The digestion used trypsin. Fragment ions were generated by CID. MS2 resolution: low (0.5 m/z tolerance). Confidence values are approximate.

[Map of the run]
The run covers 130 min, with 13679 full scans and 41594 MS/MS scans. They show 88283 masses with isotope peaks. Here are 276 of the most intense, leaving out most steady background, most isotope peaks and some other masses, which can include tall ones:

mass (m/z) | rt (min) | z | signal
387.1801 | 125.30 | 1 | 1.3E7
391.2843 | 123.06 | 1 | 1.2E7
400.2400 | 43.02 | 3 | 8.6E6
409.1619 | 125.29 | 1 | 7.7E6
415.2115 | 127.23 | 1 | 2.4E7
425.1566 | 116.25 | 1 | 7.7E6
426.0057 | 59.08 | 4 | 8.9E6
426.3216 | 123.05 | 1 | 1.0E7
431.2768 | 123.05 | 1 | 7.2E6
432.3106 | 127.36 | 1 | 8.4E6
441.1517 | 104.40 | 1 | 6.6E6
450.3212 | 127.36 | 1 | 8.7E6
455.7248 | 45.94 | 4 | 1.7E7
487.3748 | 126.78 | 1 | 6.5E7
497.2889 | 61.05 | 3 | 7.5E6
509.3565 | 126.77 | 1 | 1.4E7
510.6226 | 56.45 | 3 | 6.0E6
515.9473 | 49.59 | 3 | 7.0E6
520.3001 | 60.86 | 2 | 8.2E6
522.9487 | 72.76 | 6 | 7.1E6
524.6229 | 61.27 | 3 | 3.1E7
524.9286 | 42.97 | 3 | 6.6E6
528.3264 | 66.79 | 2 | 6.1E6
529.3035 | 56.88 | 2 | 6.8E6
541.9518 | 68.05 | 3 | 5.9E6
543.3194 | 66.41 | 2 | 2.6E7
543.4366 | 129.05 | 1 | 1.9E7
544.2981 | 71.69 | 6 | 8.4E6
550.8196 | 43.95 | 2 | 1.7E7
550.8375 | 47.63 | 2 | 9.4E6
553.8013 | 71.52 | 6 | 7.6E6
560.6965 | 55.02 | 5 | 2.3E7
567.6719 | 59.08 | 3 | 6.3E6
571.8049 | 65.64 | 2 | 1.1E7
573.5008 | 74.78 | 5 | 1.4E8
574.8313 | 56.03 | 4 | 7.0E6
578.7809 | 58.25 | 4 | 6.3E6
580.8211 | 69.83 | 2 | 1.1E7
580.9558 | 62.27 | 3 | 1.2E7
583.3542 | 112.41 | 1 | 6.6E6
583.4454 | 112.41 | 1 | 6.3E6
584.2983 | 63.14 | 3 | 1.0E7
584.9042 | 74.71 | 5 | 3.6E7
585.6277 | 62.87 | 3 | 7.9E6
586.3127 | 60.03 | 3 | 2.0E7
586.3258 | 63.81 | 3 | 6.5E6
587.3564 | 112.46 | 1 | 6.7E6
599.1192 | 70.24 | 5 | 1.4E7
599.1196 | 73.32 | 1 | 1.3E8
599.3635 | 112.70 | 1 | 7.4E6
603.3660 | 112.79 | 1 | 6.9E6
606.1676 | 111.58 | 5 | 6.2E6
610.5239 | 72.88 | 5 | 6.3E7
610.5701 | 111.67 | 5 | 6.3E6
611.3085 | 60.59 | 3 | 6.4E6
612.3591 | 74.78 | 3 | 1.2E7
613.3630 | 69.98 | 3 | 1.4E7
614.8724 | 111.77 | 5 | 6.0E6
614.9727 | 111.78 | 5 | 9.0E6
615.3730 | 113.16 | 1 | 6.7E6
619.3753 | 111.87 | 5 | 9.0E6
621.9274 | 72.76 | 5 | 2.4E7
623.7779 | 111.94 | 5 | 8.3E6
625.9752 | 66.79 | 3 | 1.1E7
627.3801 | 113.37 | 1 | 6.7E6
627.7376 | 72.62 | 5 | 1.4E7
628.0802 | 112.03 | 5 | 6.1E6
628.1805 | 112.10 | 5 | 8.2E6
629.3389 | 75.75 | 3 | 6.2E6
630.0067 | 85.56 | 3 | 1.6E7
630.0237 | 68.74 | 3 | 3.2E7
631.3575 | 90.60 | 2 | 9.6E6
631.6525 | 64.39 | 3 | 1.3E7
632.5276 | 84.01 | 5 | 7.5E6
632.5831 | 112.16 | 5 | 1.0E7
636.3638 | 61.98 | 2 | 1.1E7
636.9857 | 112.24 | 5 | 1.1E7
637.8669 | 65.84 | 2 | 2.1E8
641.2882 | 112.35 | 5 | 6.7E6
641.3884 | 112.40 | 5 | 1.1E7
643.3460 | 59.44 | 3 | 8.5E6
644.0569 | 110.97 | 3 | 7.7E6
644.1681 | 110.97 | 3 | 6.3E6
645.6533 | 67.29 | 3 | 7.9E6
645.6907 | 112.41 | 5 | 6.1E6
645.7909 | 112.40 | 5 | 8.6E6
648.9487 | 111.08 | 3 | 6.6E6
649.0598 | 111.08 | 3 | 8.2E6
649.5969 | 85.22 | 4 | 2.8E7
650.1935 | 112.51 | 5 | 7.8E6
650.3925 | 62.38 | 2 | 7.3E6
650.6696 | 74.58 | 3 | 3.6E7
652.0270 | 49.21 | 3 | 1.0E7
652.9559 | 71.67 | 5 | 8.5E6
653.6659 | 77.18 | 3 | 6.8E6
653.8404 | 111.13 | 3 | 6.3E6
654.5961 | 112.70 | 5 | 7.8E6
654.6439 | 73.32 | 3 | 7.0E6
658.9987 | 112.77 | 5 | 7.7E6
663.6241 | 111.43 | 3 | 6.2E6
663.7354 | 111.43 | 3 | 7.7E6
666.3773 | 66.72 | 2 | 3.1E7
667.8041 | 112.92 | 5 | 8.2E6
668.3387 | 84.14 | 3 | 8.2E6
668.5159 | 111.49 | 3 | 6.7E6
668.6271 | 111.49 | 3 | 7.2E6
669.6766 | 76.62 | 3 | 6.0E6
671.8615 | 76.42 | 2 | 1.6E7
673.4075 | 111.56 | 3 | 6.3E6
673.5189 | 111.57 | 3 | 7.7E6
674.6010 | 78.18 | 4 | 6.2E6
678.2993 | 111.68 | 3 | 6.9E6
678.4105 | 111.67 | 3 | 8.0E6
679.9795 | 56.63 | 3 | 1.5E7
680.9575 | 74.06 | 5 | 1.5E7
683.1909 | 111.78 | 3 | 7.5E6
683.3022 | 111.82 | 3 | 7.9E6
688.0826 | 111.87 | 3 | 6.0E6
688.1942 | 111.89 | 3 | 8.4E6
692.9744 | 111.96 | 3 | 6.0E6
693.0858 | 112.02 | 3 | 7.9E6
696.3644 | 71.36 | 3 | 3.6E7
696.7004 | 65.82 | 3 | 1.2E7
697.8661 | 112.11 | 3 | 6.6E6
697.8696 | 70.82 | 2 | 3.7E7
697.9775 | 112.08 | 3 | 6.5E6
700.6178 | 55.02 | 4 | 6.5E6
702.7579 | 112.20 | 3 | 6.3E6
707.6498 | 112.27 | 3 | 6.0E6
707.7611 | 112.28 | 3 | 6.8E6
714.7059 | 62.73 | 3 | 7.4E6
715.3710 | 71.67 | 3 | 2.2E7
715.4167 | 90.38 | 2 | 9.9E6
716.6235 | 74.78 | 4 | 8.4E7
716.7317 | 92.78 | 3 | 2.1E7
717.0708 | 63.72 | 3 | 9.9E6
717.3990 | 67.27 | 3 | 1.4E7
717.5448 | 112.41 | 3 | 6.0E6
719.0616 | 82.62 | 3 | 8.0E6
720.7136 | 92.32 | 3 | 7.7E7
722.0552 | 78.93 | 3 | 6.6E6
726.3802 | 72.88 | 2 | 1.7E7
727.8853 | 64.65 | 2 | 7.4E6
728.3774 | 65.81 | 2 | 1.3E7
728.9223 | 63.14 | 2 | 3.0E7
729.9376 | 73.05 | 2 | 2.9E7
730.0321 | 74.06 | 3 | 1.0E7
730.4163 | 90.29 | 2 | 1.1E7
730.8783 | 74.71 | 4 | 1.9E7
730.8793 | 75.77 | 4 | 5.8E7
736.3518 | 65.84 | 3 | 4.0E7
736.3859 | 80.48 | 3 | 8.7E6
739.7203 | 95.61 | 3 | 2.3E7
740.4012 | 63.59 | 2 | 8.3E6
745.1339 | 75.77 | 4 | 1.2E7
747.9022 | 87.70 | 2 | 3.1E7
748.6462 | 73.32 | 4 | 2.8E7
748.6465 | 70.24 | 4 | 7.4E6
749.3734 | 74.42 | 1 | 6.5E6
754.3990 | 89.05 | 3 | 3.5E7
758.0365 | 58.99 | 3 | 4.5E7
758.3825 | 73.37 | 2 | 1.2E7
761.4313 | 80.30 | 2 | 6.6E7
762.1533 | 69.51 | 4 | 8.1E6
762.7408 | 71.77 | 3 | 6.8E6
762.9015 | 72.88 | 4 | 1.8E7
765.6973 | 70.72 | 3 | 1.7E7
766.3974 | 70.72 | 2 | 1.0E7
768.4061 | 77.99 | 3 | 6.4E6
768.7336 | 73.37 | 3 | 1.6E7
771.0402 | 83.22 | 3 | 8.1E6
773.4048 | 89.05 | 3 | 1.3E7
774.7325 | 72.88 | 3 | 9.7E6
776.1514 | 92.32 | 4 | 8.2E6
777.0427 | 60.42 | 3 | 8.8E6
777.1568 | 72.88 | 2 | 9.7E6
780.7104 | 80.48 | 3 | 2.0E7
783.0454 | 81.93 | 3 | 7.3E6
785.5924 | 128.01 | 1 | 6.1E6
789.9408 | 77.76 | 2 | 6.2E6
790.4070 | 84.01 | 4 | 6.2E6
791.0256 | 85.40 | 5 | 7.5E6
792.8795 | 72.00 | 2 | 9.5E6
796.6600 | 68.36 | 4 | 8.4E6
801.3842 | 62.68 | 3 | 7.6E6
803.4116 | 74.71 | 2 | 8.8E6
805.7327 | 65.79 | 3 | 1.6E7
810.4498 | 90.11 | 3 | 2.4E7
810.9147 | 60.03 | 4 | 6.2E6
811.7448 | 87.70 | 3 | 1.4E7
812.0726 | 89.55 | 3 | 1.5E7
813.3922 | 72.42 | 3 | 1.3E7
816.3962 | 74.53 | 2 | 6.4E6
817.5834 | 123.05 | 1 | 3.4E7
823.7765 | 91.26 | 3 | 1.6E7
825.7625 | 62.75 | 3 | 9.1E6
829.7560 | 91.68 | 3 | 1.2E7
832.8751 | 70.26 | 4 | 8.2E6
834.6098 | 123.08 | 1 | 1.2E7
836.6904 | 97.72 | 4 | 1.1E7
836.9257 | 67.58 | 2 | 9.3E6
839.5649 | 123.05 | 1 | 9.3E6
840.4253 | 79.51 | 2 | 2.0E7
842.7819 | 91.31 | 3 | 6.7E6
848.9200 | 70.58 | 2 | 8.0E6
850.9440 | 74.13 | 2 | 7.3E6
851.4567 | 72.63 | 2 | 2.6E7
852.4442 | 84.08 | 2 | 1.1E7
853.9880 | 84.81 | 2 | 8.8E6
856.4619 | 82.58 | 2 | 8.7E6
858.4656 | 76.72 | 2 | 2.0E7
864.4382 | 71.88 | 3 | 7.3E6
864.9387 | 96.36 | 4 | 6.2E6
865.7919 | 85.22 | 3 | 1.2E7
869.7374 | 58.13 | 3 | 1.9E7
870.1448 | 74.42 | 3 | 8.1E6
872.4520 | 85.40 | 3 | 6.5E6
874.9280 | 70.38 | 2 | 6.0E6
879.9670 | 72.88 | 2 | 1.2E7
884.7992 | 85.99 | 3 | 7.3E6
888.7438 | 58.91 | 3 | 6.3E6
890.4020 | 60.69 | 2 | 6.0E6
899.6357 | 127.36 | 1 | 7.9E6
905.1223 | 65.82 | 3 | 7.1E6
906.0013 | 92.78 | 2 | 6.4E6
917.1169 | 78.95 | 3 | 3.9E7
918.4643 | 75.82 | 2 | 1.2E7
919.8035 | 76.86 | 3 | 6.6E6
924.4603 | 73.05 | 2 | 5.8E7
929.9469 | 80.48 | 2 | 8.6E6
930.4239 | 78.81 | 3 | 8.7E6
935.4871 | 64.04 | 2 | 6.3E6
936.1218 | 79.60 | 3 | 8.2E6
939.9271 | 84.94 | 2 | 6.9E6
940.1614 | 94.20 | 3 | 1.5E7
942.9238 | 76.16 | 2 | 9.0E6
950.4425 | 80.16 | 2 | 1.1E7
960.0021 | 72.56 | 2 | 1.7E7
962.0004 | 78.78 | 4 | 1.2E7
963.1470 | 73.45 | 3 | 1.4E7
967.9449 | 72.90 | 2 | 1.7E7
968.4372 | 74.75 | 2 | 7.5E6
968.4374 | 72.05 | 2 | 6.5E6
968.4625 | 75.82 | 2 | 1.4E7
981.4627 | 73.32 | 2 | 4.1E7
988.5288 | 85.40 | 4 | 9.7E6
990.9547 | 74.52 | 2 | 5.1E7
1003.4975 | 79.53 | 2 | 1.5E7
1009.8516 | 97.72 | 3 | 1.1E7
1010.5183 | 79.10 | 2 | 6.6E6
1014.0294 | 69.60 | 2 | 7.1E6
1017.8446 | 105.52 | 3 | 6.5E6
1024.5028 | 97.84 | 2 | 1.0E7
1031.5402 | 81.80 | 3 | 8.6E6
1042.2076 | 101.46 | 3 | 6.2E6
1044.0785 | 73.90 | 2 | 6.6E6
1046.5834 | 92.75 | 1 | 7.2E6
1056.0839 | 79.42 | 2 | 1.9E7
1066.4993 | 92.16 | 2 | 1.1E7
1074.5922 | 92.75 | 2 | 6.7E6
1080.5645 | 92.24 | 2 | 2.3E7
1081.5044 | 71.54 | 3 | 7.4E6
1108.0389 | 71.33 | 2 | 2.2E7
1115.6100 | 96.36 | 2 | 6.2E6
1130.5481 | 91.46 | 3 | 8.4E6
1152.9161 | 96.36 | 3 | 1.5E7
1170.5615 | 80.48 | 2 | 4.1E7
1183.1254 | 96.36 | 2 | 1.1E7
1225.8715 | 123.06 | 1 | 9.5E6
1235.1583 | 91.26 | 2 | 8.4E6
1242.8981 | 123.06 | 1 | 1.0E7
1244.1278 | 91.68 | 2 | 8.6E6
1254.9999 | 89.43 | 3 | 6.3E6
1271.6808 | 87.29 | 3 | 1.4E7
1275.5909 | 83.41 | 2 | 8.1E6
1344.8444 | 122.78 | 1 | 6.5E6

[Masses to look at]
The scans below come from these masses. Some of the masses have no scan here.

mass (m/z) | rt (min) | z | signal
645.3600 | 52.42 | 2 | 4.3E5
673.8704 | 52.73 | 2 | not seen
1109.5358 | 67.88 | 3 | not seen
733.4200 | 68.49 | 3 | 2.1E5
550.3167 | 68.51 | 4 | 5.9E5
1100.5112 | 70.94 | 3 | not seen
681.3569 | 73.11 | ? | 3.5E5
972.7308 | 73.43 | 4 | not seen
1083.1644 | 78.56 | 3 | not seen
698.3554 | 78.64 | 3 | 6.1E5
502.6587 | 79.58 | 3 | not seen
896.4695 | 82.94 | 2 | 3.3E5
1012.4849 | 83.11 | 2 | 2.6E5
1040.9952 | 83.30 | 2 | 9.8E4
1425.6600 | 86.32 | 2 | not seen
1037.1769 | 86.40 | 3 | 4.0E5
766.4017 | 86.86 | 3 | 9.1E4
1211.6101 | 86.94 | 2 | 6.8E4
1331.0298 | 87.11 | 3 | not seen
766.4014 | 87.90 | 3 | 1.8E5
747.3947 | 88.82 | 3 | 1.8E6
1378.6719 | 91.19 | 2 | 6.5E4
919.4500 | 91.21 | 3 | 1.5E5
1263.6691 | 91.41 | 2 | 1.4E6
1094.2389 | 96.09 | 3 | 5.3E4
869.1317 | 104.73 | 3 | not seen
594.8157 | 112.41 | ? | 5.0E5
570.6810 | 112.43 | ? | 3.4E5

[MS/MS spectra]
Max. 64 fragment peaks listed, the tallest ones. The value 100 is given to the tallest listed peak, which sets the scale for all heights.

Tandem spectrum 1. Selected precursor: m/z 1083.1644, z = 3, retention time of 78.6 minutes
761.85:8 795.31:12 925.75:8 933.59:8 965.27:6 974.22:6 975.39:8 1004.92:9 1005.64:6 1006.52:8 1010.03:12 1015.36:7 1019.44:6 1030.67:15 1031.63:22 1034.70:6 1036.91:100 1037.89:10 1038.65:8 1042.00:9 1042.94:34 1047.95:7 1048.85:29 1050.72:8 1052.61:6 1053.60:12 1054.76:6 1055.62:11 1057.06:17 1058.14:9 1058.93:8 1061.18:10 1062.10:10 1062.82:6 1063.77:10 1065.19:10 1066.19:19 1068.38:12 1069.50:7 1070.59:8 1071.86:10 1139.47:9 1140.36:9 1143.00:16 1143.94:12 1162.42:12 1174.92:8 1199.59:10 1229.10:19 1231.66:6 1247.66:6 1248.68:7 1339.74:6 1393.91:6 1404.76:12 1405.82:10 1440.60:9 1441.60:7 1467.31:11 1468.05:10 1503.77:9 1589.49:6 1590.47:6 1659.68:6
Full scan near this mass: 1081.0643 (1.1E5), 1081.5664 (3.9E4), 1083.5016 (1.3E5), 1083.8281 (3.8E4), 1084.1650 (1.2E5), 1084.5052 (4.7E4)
Sequence: (cam)-TPLAGQQFTSRDDDPYC(cam)VAC(cam)FGELFAPK
Confidence: unlikely, 30%
Labelled peaks: 1068.38 y9, 1139.47 y10, 1404.76 y24++, 1440.60 y25++, 1030.67 y27+++, 795.31 b14++, 925.75 b16++, 1005.64 b17++, 1393.91 b24++, 1467.31 b25++, 1070.59 b10-H2O, 1069.50 y9 iso1

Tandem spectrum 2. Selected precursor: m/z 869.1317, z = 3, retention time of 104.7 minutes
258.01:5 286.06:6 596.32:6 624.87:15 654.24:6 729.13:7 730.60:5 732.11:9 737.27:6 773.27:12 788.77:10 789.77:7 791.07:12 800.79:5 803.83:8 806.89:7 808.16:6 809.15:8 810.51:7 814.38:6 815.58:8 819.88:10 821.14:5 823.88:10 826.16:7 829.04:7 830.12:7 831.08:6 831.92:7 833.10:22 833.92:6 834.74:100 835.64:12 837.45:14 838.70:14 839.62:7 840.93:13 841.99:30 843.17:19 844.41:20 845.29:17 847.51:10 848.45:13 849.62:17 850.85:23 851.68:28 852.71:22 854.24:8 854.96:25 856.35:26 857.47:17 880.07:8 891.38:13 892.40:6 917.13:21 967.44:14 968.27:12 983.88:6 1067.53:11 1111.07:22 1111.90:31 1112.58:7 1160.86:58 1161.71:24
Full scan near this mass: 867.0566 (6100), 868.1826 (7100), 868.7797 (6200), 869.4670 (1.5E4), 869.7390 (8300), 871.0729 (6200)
Sequence: (cam)-DLVSSLTSGLLTIGDRFGGALDAAAK
Confidence: unlikely, 25%
Also possible: D(cam)LVSSLTSGLLTIGDRFGGALDAAAK [unlikely, 10%]
Labelled peaks (best match): 596.32 y12++, 624.87 y13++, 732.11 y15++, 788.77 y16++, 967.44 y20++, 1067.53 y22++, 1111.07 y23++, 1160.86 y24++, 286.06 b2, 834.74 b16-H2O++, 258.01 a2, 773.27 y9 or b7, 917.13 y19++ or b17++

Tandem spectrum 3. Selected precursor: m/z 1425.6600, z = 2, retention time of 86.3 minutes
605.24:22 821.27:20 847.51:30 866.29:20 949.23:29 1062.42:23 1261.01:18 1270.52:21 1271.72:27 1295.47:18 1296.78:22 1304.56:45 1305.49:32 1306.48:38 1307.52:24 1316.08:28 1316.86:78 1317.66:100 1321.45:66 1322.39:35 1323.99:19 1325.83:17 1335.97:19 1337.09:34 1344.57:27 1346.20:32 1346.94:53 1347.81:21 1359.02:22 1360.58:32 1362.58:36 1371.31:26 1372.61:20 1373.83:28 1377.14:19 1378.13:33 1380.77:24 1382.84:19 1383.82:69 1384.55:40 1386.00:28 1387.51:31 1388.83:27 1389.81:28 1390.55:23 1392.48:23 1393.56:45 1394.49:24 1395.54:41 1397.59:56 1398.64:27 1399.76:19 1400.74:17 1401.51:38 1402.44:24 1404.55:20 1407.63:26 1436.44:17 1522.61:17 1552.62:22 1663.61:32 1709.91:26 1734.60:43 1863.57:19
Sequence: ELPVQAYWEADLEDELQTDGSQASR
Confidence: probable, 90%
Labelled peaks: 605.24 y6, 821.27 y8, 949.23 y9, 1062.42 y10, 1306.48 y12, 1663.61 y15, 1734.60 y16, 1863.57 y17, 1304.56 y23++, 1397.59 b12-H2O, 1307.52 y12 iso1, 1398.64 b12-H2O iso1

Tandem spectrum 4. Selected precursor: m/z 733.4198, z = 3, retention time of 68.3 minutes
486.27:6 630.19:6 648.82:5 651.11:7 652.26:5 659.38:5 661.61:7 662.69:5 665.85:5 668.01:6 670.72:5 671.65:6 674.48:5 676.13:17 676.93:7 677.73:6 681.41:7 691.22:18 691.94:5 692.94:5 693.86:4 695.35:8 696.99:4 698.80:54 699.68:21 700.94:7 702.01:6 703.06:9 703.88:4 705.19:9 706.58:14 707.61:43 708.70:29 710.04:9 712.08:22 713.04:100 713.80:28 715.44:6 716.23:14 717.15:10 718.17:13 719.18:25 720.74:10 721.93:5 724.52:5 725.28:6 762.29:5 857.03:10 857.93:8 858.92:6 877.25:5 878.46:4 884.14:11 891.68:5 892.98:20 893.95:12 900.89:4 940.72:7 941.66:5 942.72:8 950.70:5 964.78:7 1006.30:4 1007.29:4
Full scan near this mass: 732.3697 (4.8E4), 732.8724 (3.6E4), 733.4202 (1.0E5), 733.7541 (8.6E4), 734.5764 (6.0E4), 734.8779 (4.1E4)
Sequence: (cam)-ISRPIAPIFIRDFETLPR
Confidence: unlikely, 35%
Labelled peaks: 486.27 y4, 892.98 y15++, 719.18 b12++, 857.03 b14++, 884.14 y15-H2O++, 710.04 b12-H2O++

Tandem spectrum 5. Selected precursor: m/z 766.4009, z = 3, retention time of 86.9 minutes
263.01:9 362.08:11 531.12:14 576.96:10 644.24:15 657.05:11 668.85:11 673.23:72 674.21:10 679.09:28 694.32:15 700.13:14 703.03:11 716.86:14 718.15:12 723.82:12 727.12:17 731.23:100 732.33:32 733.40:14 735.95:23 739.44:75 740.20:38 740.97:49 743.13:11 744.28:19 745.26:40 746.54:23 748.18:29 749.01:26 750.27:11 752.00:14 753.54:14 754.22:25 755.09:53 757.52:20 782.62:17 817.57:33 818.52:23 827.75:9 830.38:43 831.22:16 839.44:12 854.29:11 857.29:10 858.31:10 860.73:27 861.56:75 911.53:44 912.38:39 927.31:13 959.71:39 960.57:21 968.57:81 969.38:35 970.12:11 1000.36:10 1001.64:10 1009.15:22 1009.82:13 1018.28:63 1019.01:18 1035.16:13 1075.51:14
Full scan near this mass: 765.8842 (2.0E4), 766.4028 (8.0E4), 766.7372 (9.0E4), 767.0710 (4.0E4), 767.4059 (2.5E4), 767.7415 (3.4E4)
Sequence: FDVNTSAVQVLIEHIGNLD(cam)R
Confidence: unlikely, 20%
Also possible: FDVNTSAVQVLIEH(cam)IGNLDR [unlikely, 10%]
Labelled peaks (best match): 744.28 y6, 668.85 y11++, 817.57 y14++, 911.53 y16++, 968.57 y17++, 1018.28 y18++, 1075.51 y19++, 263.01 b2, 362.08 b3

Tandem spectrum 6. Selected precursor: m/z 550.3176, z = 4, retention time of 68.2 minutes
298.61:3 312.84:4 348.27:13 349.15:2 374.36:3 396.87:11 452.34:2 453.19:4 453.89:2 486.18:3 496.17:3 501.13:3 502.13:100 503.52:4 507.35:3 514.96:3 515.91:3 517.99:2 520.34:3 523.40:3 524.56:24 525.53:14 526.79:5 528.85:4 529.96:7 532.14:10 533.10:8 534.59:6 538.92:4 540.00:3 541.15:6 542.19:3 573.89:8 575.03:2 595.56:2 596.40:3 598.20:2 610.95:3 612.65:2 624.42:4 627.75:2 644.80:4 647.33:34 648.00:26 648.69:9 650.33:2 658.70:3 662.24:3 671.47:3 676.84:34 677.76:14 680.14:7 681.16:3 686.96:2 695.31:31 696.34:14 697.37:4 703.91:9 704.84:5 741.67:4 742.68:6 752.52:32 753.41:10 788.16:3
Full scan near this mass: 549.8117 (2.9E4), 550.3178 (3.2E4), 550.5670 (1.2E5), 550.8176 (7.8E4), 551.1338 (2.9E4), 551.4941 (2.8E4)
Sequence: (cam)-ISRPIAPIFIRDFETLPR
Confidence: likely, 75%
Labelled peaks: 573.89 y9++, 647.33 y10++, 703.91 y11++, 752.52 y12++, 502.13 y12+++, 676.84 y17+++, 624.42 b5, 695.31 b6, 348.27 b6++, 396.87 b7++, 696.34 b6 iso1

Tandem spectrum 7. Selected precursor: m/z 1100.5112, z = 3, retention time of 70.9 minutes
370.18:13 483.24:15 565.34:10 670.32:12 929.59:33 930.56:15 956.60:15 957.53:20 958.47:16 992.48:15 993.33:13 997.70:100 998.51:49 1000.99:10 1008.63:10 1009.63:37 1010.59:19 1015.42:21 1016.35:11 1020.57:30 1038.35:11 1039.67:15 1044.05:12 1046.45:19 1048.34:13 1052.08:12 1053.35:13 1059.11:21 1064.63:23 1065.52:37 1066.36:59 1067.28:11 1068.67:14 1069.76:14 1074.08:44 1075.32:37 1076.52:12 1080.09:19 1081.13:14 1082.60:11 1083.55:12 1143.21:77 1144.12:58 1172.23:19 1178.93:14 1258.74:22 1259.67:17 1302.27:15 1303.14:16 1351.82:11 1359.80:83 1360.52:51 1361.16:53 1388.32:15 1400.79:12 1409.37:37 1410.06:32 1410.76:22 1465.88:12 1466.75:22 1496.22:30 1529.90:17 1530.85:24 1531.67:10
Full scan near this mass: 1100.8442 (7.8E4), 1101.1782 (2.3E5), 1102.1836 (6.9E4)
Sequence: no reliable match

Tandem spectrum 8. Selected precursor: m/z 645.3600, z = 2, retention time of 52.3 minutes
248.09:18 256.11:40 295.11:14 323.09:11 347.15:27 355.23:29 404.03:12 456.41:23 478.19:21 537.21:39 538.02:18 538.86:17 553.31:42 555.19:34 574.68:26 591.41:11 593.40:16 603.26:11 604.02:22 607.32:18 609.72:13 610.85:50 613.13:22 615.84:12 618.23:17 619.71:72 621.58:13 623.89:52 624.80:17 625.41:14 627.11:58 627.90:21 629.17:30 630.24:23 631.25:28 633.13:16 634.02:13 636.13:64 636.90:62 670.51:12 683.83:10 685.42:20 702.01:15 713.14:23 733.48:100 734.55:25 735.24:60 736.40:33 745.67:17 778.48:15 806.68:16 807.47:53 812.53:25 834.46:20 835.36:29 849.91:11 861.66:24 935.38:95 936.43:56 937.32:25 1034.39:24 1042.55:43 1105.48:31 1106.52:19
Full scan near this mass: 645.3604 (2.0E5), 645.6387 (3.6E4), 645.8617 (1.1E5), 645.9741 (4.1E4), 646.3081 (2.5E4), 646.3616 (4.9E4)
Sequence: AIAVTVQEMVTK
Confidence: confident, 99%
Labelled peaks: 248.09 y2, 347.15 y3, 478.19 y4, 607.32 y5, 735.24 y6, 834.46 y7, 935.38 y8, 1034.39 y9, 1105.48 y10, 553.31 y10++, 609.72 y11++, 256.11 b3, 355.23 b4, 555.19 b6, 1042.55 b10, 537.21 b6-H2O, 636.13 prec-H2O++, 538.02 b6-H2O iso1, 736.40 y6 iso1, 936.43 y8 iso1, 1106.52 y10 iso1

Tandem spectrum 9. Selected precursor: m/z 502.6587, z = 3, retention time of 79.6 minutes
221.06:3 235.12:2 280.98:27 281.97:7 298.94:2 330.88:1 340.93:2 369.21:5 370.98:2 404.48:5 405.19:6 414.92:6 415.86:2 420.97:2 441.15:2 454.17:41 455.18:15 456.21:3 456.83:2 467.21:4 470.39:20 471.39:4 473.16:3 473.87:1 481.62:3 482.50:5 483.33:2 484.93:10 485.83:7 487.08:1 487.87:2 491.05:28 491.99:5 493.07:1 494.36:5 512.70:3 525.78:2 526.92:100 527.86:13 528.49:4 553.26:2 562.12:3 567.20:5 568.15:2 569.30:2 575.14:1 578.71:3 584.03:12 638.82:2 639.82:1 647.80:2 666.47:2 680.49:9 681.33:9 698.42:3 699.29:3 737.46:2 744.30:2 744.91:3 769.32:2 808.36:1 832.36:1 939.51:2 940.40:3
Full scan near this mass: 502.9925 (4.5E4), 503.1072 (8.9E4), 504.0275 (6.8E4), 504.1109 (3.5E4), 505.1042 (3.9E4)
Sequence: RILGLLAAMLPPIK
Confidence: possible, 50%
Also possible: RILGLLAAMLPPLK [possible, 50%]
Labelled peaks (best match): 454.17 y4, 698.42 y6, 420.97 y8++, 369.21 b7++, 939.51 b9, 470.39 b9++, 526.92 b10++, 681.33 y6-NH3, 680.49 b13++ or y6-H2O, 455.18 y4 iso1

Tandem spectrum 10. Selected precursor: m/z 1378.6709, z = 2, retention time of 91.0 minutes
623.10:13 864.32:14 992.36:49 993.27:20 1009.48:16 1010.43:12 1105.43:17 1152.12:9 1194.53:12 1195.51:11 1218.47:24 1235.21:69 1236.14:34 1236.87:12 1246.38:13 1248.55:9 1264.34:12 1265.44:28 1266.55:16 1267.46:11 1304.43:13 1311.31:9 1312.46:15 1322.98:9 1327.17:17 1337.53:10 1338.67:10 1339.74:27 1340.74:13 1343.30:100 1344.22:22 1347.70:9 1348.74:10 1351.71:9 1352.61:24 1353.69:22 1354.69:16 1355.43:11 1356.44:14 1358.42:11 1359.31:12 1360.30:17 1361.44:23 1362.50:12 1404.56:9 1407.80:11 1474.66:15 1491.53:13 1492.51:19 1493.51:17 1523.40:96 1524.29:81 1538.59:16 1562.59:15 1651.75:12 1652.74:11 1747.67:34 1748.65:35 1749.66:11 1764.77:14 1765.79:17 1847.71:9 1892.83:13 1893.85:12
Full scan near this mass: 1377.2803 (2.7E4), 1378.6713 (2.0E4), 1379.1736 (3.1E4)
Sequence: QNLLQAAGNVGQASGELLQQIGESDTD
Confidence: probable, 90%
Labelled peaks: 623.10 y6, 864.32 y8, 992.36 y9, 1105.43 y10, 1218.47 y11, 1404.56 y13, 1491.53 y14, 1562.59 y15, 1747.67 y17, 1009.48 b10, 1194.53 b12, 1265.44 b13, 1352.61 b14, 1538.59 b16, 1651.75 b17, 1764.77 b18, 1892.83 b19, 1248.55 b13-NH3, 993.27 y9 iso1, 1010.43 b10 iso1, 1195.51 b12 iso1, 1266.55 b13 iso1, 1353.69 b14 iso1, 1652.74 b17 iso1, 1748.65 y17 iso1, 1765.79 b18 iso1, 1893.85 b19 iso1

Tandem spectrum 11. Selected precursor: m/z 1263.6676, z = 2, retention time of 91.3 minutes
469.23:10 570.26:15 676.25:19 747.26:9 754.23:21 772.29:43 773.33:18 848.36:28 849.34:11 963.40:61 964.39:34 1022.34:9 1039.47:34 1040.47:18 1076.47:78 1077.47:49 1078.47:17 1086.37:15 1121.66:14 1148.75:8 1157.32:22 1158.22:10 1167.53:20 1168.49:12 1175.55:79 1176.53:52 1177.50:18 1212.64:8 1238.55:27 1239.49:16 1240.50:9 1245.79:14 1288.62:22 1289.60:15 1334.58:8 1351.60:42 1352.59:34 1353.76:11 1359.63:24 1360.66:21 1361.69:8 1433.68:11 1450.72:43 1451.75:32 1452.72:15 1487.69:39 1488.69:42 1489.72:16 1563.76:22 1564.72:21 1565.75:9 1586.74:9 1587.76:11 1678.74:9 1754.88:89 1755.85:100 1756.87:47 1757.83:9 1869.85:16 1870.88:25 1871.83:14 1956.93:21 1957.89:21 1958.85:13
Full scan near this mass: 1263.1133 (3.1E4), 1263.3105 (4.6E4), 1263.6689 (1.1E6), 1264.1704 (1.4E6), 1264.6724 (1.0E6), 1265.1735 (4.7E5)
Sequence: (cam)-GVAALTSDPAVQAIVLDTASDVLDK
Confidence: likely, 65%
Labelled peaks: 676.25 y6, 747.26 y7, 848.36 y8, 963.40 y9, 1076.47 y10, 1175.55 y11, 1288.62 y12, 1359.63 y13, 1487.69 y14, 1586.74 y15, 1754.88 y17, 1869.85 y18, 1956.93 y19, 1121.66 y22++, 1157.32 y23++, 469.23 b5, 570.26 b6, 772.29 b8, 1039.47 b11, 1167.53 b12, 1238.55 b13, 1351.60 b14, 1450.72 b15, 1563.76 b16, 1678.74 b17, 754.23 b8-H2O, 1334.58 b14-NH3, 1433.68 b15-NH3, 773.33 b8 iso1, 849.34 y8 iso1, 964.39 y9 iso1, 1040.47 b11 iso1, 1077.47 y10 iso1, 1168.49 b12 iso1, 1176.53 y11 iso1, 1239.49 b13 iso1, 1289.60 y12 iso1, 1352.59 b14 iso1, 1360.66 y13 iso1, 1451.75 b15 iso1, 1488.69 y14 iso1, 1564.72 b16 iso1, 1587.76 y15 iso1, 1755.85 y17 iso1, 1957.89 y19 iso1

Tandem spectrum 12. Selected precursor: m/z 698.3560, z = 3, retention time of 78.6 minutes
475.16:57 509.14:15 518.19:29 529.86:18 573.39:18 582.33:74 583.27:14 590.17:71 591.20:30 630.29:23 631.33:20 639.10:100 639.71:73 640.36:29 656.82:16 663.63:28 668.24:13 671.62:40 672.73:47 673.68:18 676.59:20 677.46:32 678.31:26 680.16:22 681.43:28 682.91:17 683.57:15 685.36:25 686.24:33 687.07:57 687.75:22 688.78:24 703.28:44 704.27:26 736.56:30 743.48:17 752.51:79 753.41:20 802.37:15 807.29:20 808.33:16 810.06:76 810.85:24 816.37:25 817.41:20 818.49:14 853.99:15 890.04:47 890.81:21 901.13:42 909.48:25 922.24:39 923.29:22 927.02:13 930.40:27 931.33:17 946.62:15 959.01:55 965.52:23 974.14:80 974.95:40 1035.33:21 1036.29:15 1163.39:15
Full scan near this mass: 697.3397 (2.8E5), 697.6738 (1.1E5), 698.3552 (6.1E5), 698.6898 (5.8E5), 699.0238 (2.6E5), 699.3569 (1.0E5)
Sequence: (cam)-SYRDDIDLQNLIDSLQK
Confidence: likely, 75%
Labelled peaks: 475.16 y4, 590.17 y5, 703.28 y6, 816.37 y7, 930.40 y8, 529.86 y9++, 807.29 b6, 922.24 b7, 1035.33 b8, 518.19 b8++, 1163.39 b9, 582.33 b9++, 639.10 b10++, 752.51 b12++, 810.06 b13++, 974.14 b16++, 591.20 y5 iso1, 704.27 y6 iso1, 923.29 b7 iso1, 931.33 y8 iso1, 1036.29 b8 iso1

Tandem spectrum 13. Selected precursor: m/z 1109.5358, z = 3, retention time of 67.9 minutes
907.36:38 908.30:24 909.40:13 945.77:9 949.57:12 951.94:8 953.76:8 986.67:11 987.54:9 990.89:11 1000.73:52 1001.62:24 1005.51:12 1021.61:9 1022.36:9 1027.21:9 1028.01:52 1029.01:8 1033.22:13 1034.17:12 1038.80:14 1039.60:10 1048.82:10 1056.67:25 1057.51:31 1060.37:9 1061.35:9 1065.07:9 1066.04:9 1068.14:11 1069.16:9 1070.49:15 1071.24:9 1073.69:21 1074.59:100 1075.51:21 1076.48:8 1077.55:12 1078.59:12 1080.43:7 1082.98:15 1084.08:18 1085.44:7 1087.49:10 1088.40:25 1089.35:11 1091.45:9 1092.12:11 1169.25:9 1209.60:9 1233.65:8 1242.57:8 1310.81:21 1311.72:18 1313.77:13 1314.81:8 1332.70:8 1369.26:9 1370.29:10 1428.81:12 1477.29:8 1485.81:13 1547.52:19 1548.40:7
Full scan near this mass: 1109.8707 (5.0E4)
Sequence: no peptide assigned

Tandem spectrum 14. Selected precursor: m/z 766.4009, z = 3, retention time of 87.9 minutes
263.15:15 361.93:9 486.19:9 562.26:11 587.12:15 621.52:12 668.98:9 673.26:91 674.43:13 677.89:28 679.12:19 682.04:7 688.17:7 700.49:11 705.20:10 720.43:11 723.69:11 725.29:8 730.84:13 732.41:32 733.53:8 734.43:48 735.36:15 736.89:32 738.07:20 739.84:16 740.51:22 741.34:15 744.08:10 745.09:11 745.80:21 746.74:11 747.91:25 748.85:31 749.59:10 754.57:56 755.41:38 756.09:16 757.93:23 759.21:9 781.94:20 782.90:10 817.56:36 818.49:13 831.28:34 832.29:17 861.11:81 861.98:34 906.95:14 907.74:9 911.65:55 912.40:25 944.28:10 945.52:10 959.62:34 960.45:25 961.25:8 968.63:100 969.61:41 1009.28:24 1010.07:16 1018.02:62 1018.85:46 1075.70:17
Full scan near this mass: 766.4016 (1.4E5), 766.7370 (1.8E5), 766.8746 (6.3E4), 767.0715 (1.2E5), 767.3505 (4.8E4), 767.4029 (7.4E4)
Sequence: FDVNTSAVQVLIEH(cam)IGNLDR
Confidence: unlikely, 35%
Also possible: FDVNTSAVQVLIEHIGNLD(cam)R [unlikely, 25%]; FDVNTSAVQVLIE(cam)HIGNLDR [unlikely, 15%]
Labelled peaks (best match): 562.26 y9++, 732.41 y12++, 781.94 y13++, 817.56 y14++, 861.11 y15++, 911.65 y16++, 968.63 y17++, 1018.02 y18++, 1075.70 y19++, 263.15 b2, 945.52 b9-NH3

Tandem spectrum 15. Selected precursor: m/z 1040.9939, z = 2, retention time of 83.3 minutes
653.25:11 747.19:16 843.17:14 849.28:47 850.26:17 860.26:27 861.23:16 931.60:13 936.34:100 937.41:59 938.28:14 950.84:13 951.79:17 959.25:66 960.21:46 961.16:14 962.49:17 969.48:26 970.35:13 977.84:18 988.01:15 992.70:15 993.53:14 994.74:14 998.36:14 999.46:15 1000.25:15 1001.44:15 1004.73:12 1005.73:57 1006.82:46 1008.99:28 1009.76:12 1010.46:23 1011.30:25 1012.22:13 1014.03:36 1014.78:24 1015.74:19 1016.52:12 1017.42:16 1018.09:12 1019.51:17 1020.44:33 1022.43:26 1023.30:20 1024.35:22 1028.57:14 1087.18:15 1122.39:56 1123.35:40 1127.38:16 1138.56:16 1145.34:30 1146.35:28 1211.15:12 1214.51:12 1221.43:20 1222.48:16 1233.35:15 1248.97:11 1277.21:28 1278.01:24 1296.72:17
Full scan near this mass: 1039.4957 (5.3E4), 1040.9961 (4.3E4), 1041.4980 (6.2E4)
Sequence: (cam)-ATC(cam)LEDLVWSPVAQFC(cam)K
Confidence: unlikely, 25%
Also possible: ATC(cam)LED(cam)LVWSPVAQFC(cam)K [unlikely, 5%]
Labelled peaks (best match): 653.25 y5, 849.28 y7, 936.34 y8, 1122.39 y9, 1221.43 y10, 747.19 b6, 860.26 b7, 959.25 b8, 1145.34 b9, 1127.38 b9-H2O, 850.26 y7 iso1, 861.23 b7 iso1, 937.41 y8 iso1, 960.21 b8 iso1, 1123.35 y9 iso1, 1222.48 y10 iso1

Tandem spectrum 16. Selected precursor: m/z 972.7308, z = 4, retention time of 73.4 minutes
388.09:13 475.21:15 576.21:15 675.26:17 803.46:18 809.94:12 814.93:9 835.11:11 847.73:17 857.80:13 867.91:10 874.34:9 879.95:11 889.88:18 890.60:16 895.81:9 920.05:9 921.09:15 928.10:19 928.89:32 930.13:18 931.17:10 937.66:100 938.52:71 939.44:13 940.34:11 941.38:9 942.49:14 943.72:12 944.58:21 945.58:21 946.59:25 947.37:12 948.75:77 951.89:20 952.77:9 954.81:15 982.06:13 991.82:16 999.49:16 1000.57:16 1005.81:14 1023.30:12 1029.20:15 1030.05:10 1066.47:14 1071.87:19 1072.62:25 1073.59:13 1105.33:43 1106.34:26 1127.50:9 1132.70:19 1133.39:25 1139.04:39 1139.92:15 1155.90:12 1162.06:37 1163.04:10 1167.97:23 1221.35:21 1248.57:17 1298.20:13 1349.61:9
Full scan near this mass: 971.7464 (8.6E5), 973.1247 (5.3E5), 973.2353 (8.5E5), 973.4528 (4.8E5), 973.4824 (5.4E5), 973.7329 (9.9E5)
Sequence: RAPSVANIGSHC(cam)DLS(ph)LKIPEISIQDMTAQVTSPSGK
Confidence: unlikely, 35%
Also possible: RAPSVANIGS(ph)HC(cam)DLSLKIPEISIQDMTAQVTSPSGK [unlikely, 20%]; RAPS(ph)VANIGSHC(cam)DLSLKIPEISIQDMTAQVTSPSGK [unlikely, 15%]; RAPSVANIGSHC(cam)DLSLKIPEIS(ph)IQDMTAQVTSPSGK [unlikely, 5%]
Labelled peaks (best match): 388.09 y4, 475.21 y5, 576.21 y6, 675.26 y7, 874.34 y9, 1221.35 y12, 1349.61 y13, 1000.57 b18++

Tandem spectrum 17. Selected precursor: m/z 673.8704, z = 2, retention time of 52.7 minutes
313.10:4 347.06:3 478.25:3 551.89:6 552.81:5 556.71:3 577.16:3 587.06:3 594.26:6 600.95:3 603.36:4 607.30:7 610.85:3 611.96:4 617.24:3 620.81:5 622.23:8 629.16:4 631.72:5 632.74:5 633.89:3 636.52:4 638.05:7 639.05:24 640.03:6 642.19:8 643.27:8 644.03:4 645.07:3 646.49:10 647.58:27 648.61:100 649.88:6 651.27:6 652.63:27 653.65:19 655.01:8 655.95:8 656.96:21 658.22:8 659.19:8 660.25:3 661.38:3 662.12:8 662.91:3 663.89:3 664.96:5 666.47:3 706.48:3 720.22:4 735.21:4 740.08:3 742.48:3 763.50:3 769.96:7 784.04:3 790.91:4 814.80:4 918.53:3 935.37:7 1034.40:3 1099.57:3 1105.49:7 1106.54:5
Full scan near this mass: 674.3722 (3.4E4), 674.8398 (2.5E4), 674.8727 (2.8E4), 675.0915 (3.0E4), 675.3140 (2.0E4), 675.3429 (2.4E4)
Sequence: (cam)-AIAVTVQEMVTK
Confidence: unlikely, 35%
Labelled peaks: 347.06 y3, 478.25 y4, 607.30 y5, 735.21 y6, 935.37 y8, 1034.40 y9, 1105.49 y10, 313.10 b3, 1099.57 b10, 594.26 b6-H2O, 1106.54 y10 iso1

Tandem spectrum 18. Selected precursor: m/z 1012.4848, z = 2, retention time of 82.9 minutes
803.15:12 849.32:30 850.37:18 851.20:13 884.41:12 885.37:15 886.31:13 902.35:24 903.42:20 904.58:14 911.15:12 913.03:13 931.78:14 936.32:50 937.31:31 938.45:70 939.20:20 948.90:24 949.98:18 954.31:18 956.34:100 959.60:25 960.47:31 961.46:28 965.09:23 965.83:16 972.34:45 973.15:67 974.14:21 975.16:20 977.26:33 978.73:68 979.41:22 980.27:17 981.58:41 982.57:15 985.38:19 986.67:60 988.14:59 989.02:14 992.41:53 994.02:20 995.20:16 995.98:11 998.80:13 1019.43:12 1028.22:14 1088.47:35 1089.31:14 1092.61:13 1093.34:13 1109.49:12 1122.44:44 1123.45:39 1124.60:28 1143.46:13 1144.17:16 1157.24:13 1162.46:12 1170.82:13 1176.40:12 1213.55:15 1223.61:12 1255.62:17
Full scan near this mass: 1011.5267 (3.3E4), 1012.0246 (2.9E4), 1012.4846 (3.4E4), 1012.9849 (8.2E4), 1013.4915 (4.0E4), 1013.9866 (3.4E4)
Sequence: ATC(cam)LEDLVWSPVAQFC(cam)K
Confidence: likely, 75%
Labelled peaks: 849.32 y7, 936.32 y8, 1122.44 y9, 902.35 b8, 1088.47 b9, 850.37 y7 iso1, 937.31 y8 iso1, 1089.31 b9 iso1, 1123.45 y9 iso1

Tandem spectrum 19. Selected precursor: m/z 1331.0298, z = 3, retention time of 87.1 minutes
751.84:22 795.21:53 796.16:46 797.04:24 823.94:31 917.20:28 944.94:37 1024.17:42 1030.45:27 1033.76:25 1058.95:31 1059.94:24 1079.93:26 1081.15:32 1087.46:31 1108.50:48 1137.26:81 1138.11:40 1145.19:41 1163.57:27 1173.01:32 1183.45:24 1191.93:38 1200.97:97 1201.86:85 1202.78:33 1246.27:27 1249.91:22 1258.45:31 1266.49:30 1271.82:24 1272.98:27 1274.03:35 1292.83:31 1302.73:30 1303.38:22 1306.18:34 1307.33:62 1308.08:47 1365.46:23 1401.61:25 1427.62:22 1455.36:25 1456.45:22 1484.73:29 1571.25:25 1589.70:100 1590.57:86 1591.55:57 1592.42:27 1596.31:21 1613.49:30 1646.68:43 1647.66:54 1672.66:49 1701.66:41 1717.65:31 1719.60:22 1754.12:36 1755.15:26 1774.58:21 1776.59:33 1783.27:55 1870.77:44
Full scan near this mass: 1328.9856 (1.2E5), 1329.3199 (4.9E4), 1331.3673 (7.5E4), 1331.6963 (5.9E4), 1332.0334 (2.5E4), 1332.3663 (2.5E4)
Sequence: no peptide assigned

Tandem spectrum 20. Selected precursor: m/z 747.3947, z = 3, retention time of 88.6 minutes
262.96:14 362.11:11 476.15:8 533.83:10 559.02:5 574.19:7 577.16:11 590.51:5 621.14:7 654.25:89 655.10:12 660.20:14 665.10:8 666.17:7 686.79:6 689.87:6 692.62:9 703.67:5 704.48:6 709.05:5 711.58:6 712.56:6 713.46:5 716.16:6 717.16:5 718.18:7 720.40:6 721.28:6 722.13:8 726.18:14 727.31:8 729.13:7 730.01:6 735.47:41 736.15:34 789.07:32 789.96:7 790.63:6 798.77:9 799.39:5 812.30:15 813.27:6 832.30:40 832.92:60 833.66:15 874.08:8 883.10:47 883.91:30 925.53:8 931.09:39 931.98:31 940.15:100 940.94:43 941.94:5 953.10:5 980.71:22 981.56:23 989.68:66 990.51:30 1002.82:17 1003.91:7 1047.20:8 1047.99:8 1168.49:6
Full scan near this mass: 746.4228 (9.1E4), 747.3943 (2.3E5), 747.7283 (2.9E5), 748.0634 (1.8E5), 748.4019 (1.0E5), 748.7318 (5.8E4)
Sequence: FDVNTSAVQVLIEHIGNLDR
Confidence: confident, 99%
Labelled peaks: 574.19 y5, 533.83 y9++, 590.51 y10++, 789.07 y14++, 832.92 y15++, 883.10 y16++, 940.15 y17++, 989.68 y18++, 660.20 y18+++, 1047.20 y19++, 262.96 b2, 362.11 b3, 476.15 b4, 577.16 b5, 735.47 b7, 709.05 b13++, 833.66 b15++, 980.71 y18-H2O++, 718.18 b7-NH3

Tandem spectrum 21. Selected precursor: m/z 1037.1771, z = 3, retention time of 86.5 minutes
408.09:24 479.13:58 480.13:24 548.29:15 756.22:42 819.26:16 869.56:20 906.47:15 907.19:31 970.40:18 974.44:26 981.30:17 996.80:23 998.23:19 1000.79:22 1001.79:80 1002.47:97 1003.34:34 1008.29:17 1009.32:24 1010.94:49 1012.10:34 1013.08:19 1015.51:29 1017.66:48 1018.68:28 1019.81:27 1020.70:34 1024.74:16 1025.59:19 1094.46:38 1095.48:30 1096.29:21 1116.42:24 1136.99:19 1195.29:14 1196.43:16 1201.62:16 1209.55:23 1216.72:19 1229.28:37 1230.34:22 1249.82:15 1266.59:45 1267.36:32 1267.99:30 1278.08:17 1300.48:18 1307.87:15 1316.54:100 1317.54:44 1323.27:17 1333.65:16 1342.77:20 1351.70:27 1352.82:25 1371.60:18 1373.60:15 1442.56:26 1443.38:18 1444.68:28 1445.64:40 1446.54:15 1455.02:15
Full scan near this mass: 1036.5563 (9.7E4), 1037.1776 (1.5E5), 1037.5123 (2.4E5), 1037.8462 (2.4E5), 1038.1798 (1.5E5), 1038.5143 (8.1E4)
Sequence: (cam)-TEDSGLQTQVIAAATQC(cam)ALSTSQLVAC(cam)TK
Confidence: unlikely, 35%
Labelled peaks: 408.09 y3, 479.13 y4, 819.26 y7, 906.47 y8, 1094.46 y10, 1116.42 b10, 1229.28 b11, 1300.48 b12, 1371.60 b13, 1442.56 b14, 1008.29 b19++, 1266.59 b24++, 1316.54 b25++, 1351.70 b26++, 1216.72 y23-H2O++, 1136.99 b22-H2O++, 1342.77 b26-H2O++, 480.13 y4 iso1, 1095.48 y10 iso1, 1230.34 b11 iso1, 1443.38 b14 iso1

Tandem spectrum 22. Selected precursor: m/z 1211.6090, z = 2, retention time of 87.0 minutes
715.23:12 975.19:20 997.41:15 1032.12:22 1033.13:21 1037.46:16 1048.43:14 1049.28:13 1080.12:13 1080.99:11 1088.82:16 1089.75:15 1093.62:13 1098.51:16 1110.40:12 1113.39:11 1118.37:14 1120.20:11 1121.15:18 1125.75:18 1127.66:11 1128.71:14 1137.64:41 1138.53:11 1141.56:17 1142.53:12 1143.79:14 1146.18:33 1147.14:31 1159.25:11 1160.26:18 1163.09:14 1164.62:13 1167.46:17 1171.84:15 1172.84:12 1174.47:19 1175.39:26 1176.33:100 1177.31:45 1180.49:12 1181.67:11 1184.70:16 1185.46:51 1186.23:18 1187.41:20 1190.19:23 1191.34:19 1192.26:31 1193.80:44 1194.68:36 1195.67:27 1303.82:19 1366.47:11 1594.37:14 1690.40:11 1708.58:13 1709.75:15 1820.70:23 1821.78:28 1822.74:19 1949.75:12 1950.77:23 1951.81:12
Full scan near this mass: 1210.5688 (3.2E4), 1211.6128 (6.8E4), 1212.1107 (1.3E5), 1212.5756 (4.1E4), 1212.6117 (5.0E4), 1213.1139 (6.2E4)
Sequence: (cam)-EENVEIHQTLDQTLLELNNL
Confidence: possible, 45%
Also possible: EENVEIH(cam)QTLDQTLLELNNL [unlikely, 15%]
Labelled peaks (best match): 715.23 y6, 1137.64 b9, 1949.75 b16, 1146.18 b19++, 1138.53 b9 iso1

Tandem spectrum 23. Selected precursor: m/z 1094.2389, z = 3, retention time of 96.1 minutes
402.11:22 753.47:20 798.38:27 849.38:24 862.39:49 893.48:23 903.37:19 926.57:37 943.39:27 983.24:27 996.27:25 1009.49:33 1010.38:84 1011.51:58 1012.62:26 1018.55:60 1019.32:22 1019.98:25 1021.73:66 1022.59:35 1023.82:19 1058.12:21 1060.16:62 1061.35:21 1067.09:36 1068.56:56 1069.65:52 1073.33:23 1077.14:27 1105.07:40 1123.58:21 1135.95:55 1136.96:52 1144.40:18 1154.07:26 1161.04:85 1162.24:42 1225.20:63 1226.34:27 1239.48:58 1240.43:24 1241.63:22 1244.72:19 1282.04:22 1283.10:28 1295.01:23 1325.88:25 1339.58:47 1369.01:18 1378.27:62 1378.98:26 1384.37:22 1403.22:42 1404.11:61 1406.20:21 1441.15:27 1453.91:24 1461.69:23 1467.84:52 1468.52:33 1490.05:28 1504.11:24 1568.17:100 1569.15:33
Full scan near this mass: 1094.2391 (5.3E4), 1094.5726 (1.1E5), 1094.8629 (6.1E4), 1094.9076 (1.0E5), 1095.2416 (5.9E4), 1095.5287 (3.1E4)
Sequence: RIQLLEEELDRAQEQLATALQNLEEAEK
Confidence: confident, 99%
Labelled peaks: 1073.33 y9, 1144.40 y10, 1021.73 y18++, 1135.95 y20++, 753.47 b6, 1239.48 b10, 798.38 b13++, 862.39 b14++, 926.57 b15++, 983.24 b16++, 1018.55 b17++, 1105.07 b19++, 1161.04 b20++, 1225.20 b21++, 1282.04 b22++, 1403.22 b24++, 1467.84 b25++, 1568.17 b27++, 943.39 y17++ or y8-NH3, 1240.43 b10 iso1

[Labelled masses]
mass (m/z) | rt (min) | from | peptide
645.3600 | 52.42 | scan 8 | AIAVTVQEMVTK
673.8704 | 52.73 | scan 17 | (cam)-AIAVTVQEMVTK (only a guess)
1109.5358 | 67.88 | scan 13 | unknown
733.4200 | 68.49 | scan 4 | (cam)-ISRPIAPIFIRDFETLPR (only a guess)
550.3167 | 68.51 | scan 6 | (cam)-ISRPIAPIFIRDFETLPR (uncertain)
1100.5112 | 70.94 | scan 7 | unknown
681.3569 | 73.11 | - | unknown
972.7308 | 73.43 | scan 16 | RAPSVANIGSHC(cam)DLS(ph)LKIPEISIQDMTAQVTSPSGK (only a guess)
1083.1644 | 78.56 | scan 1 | (cam)-TPLAGQQFTSRDDDPYC(cam)VAC(cam)FGELFAPK (only a guess)
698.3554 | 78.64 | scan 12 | (cam)-SYRDDIDLQNLIDSLQK (uncertain)
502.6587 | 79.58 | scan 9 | RILGLLAAMLPPIK (I or L uncertain)
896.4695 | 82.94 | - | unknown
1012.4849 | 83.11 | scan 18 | ATC(cam)LEDLVWSPVAQFC(cam)K (uncertain)
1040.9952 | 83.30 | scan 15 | (cam)-ATC(cam)LEDLVWSPVAQFC(cam)K (only a guess)
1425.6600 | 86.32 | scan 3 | ELPVQAYWEADLEDELQTDGSQASR
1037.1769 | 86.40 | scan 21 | (cam)-TEDSGLQTQVIAAATQC(cam)ALSTSQLVAC(cam)TK (only a guess)
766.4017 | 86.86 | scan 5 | FDVNTSAVQVLIEHIGNLD(cam)R (only a guess)
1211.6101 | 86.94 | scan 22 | (cam)-EENVEIHQTLDQTLLELNNL (only a guess)
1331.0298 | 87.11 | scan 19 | unknown
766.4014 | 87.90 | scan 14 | FDVNTSAVQVLIEH(cam)IGNLDR (only a guess)
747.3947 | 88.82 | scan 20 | FDVNTSAVQVLIEHIGNLDR
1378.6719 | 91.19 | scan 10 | QNLLQAAGNVGQASGELLQQIGESDTD
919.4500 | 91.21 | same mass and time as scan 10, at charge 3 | QNLLQAAGNVGQASGELLQQIGESDTD
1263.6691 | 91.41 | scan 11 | (cam)-GVAALTSDPAVQAIVLDTASDVLDK (uncertain)
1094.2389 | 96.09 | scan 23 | RIQLLEEELDRAQEQLATALQNLEEAEK
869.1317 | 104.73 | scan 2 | (cam)-DLVSSLTSGLLTIGDRFGGALDAAAK (only a guess)
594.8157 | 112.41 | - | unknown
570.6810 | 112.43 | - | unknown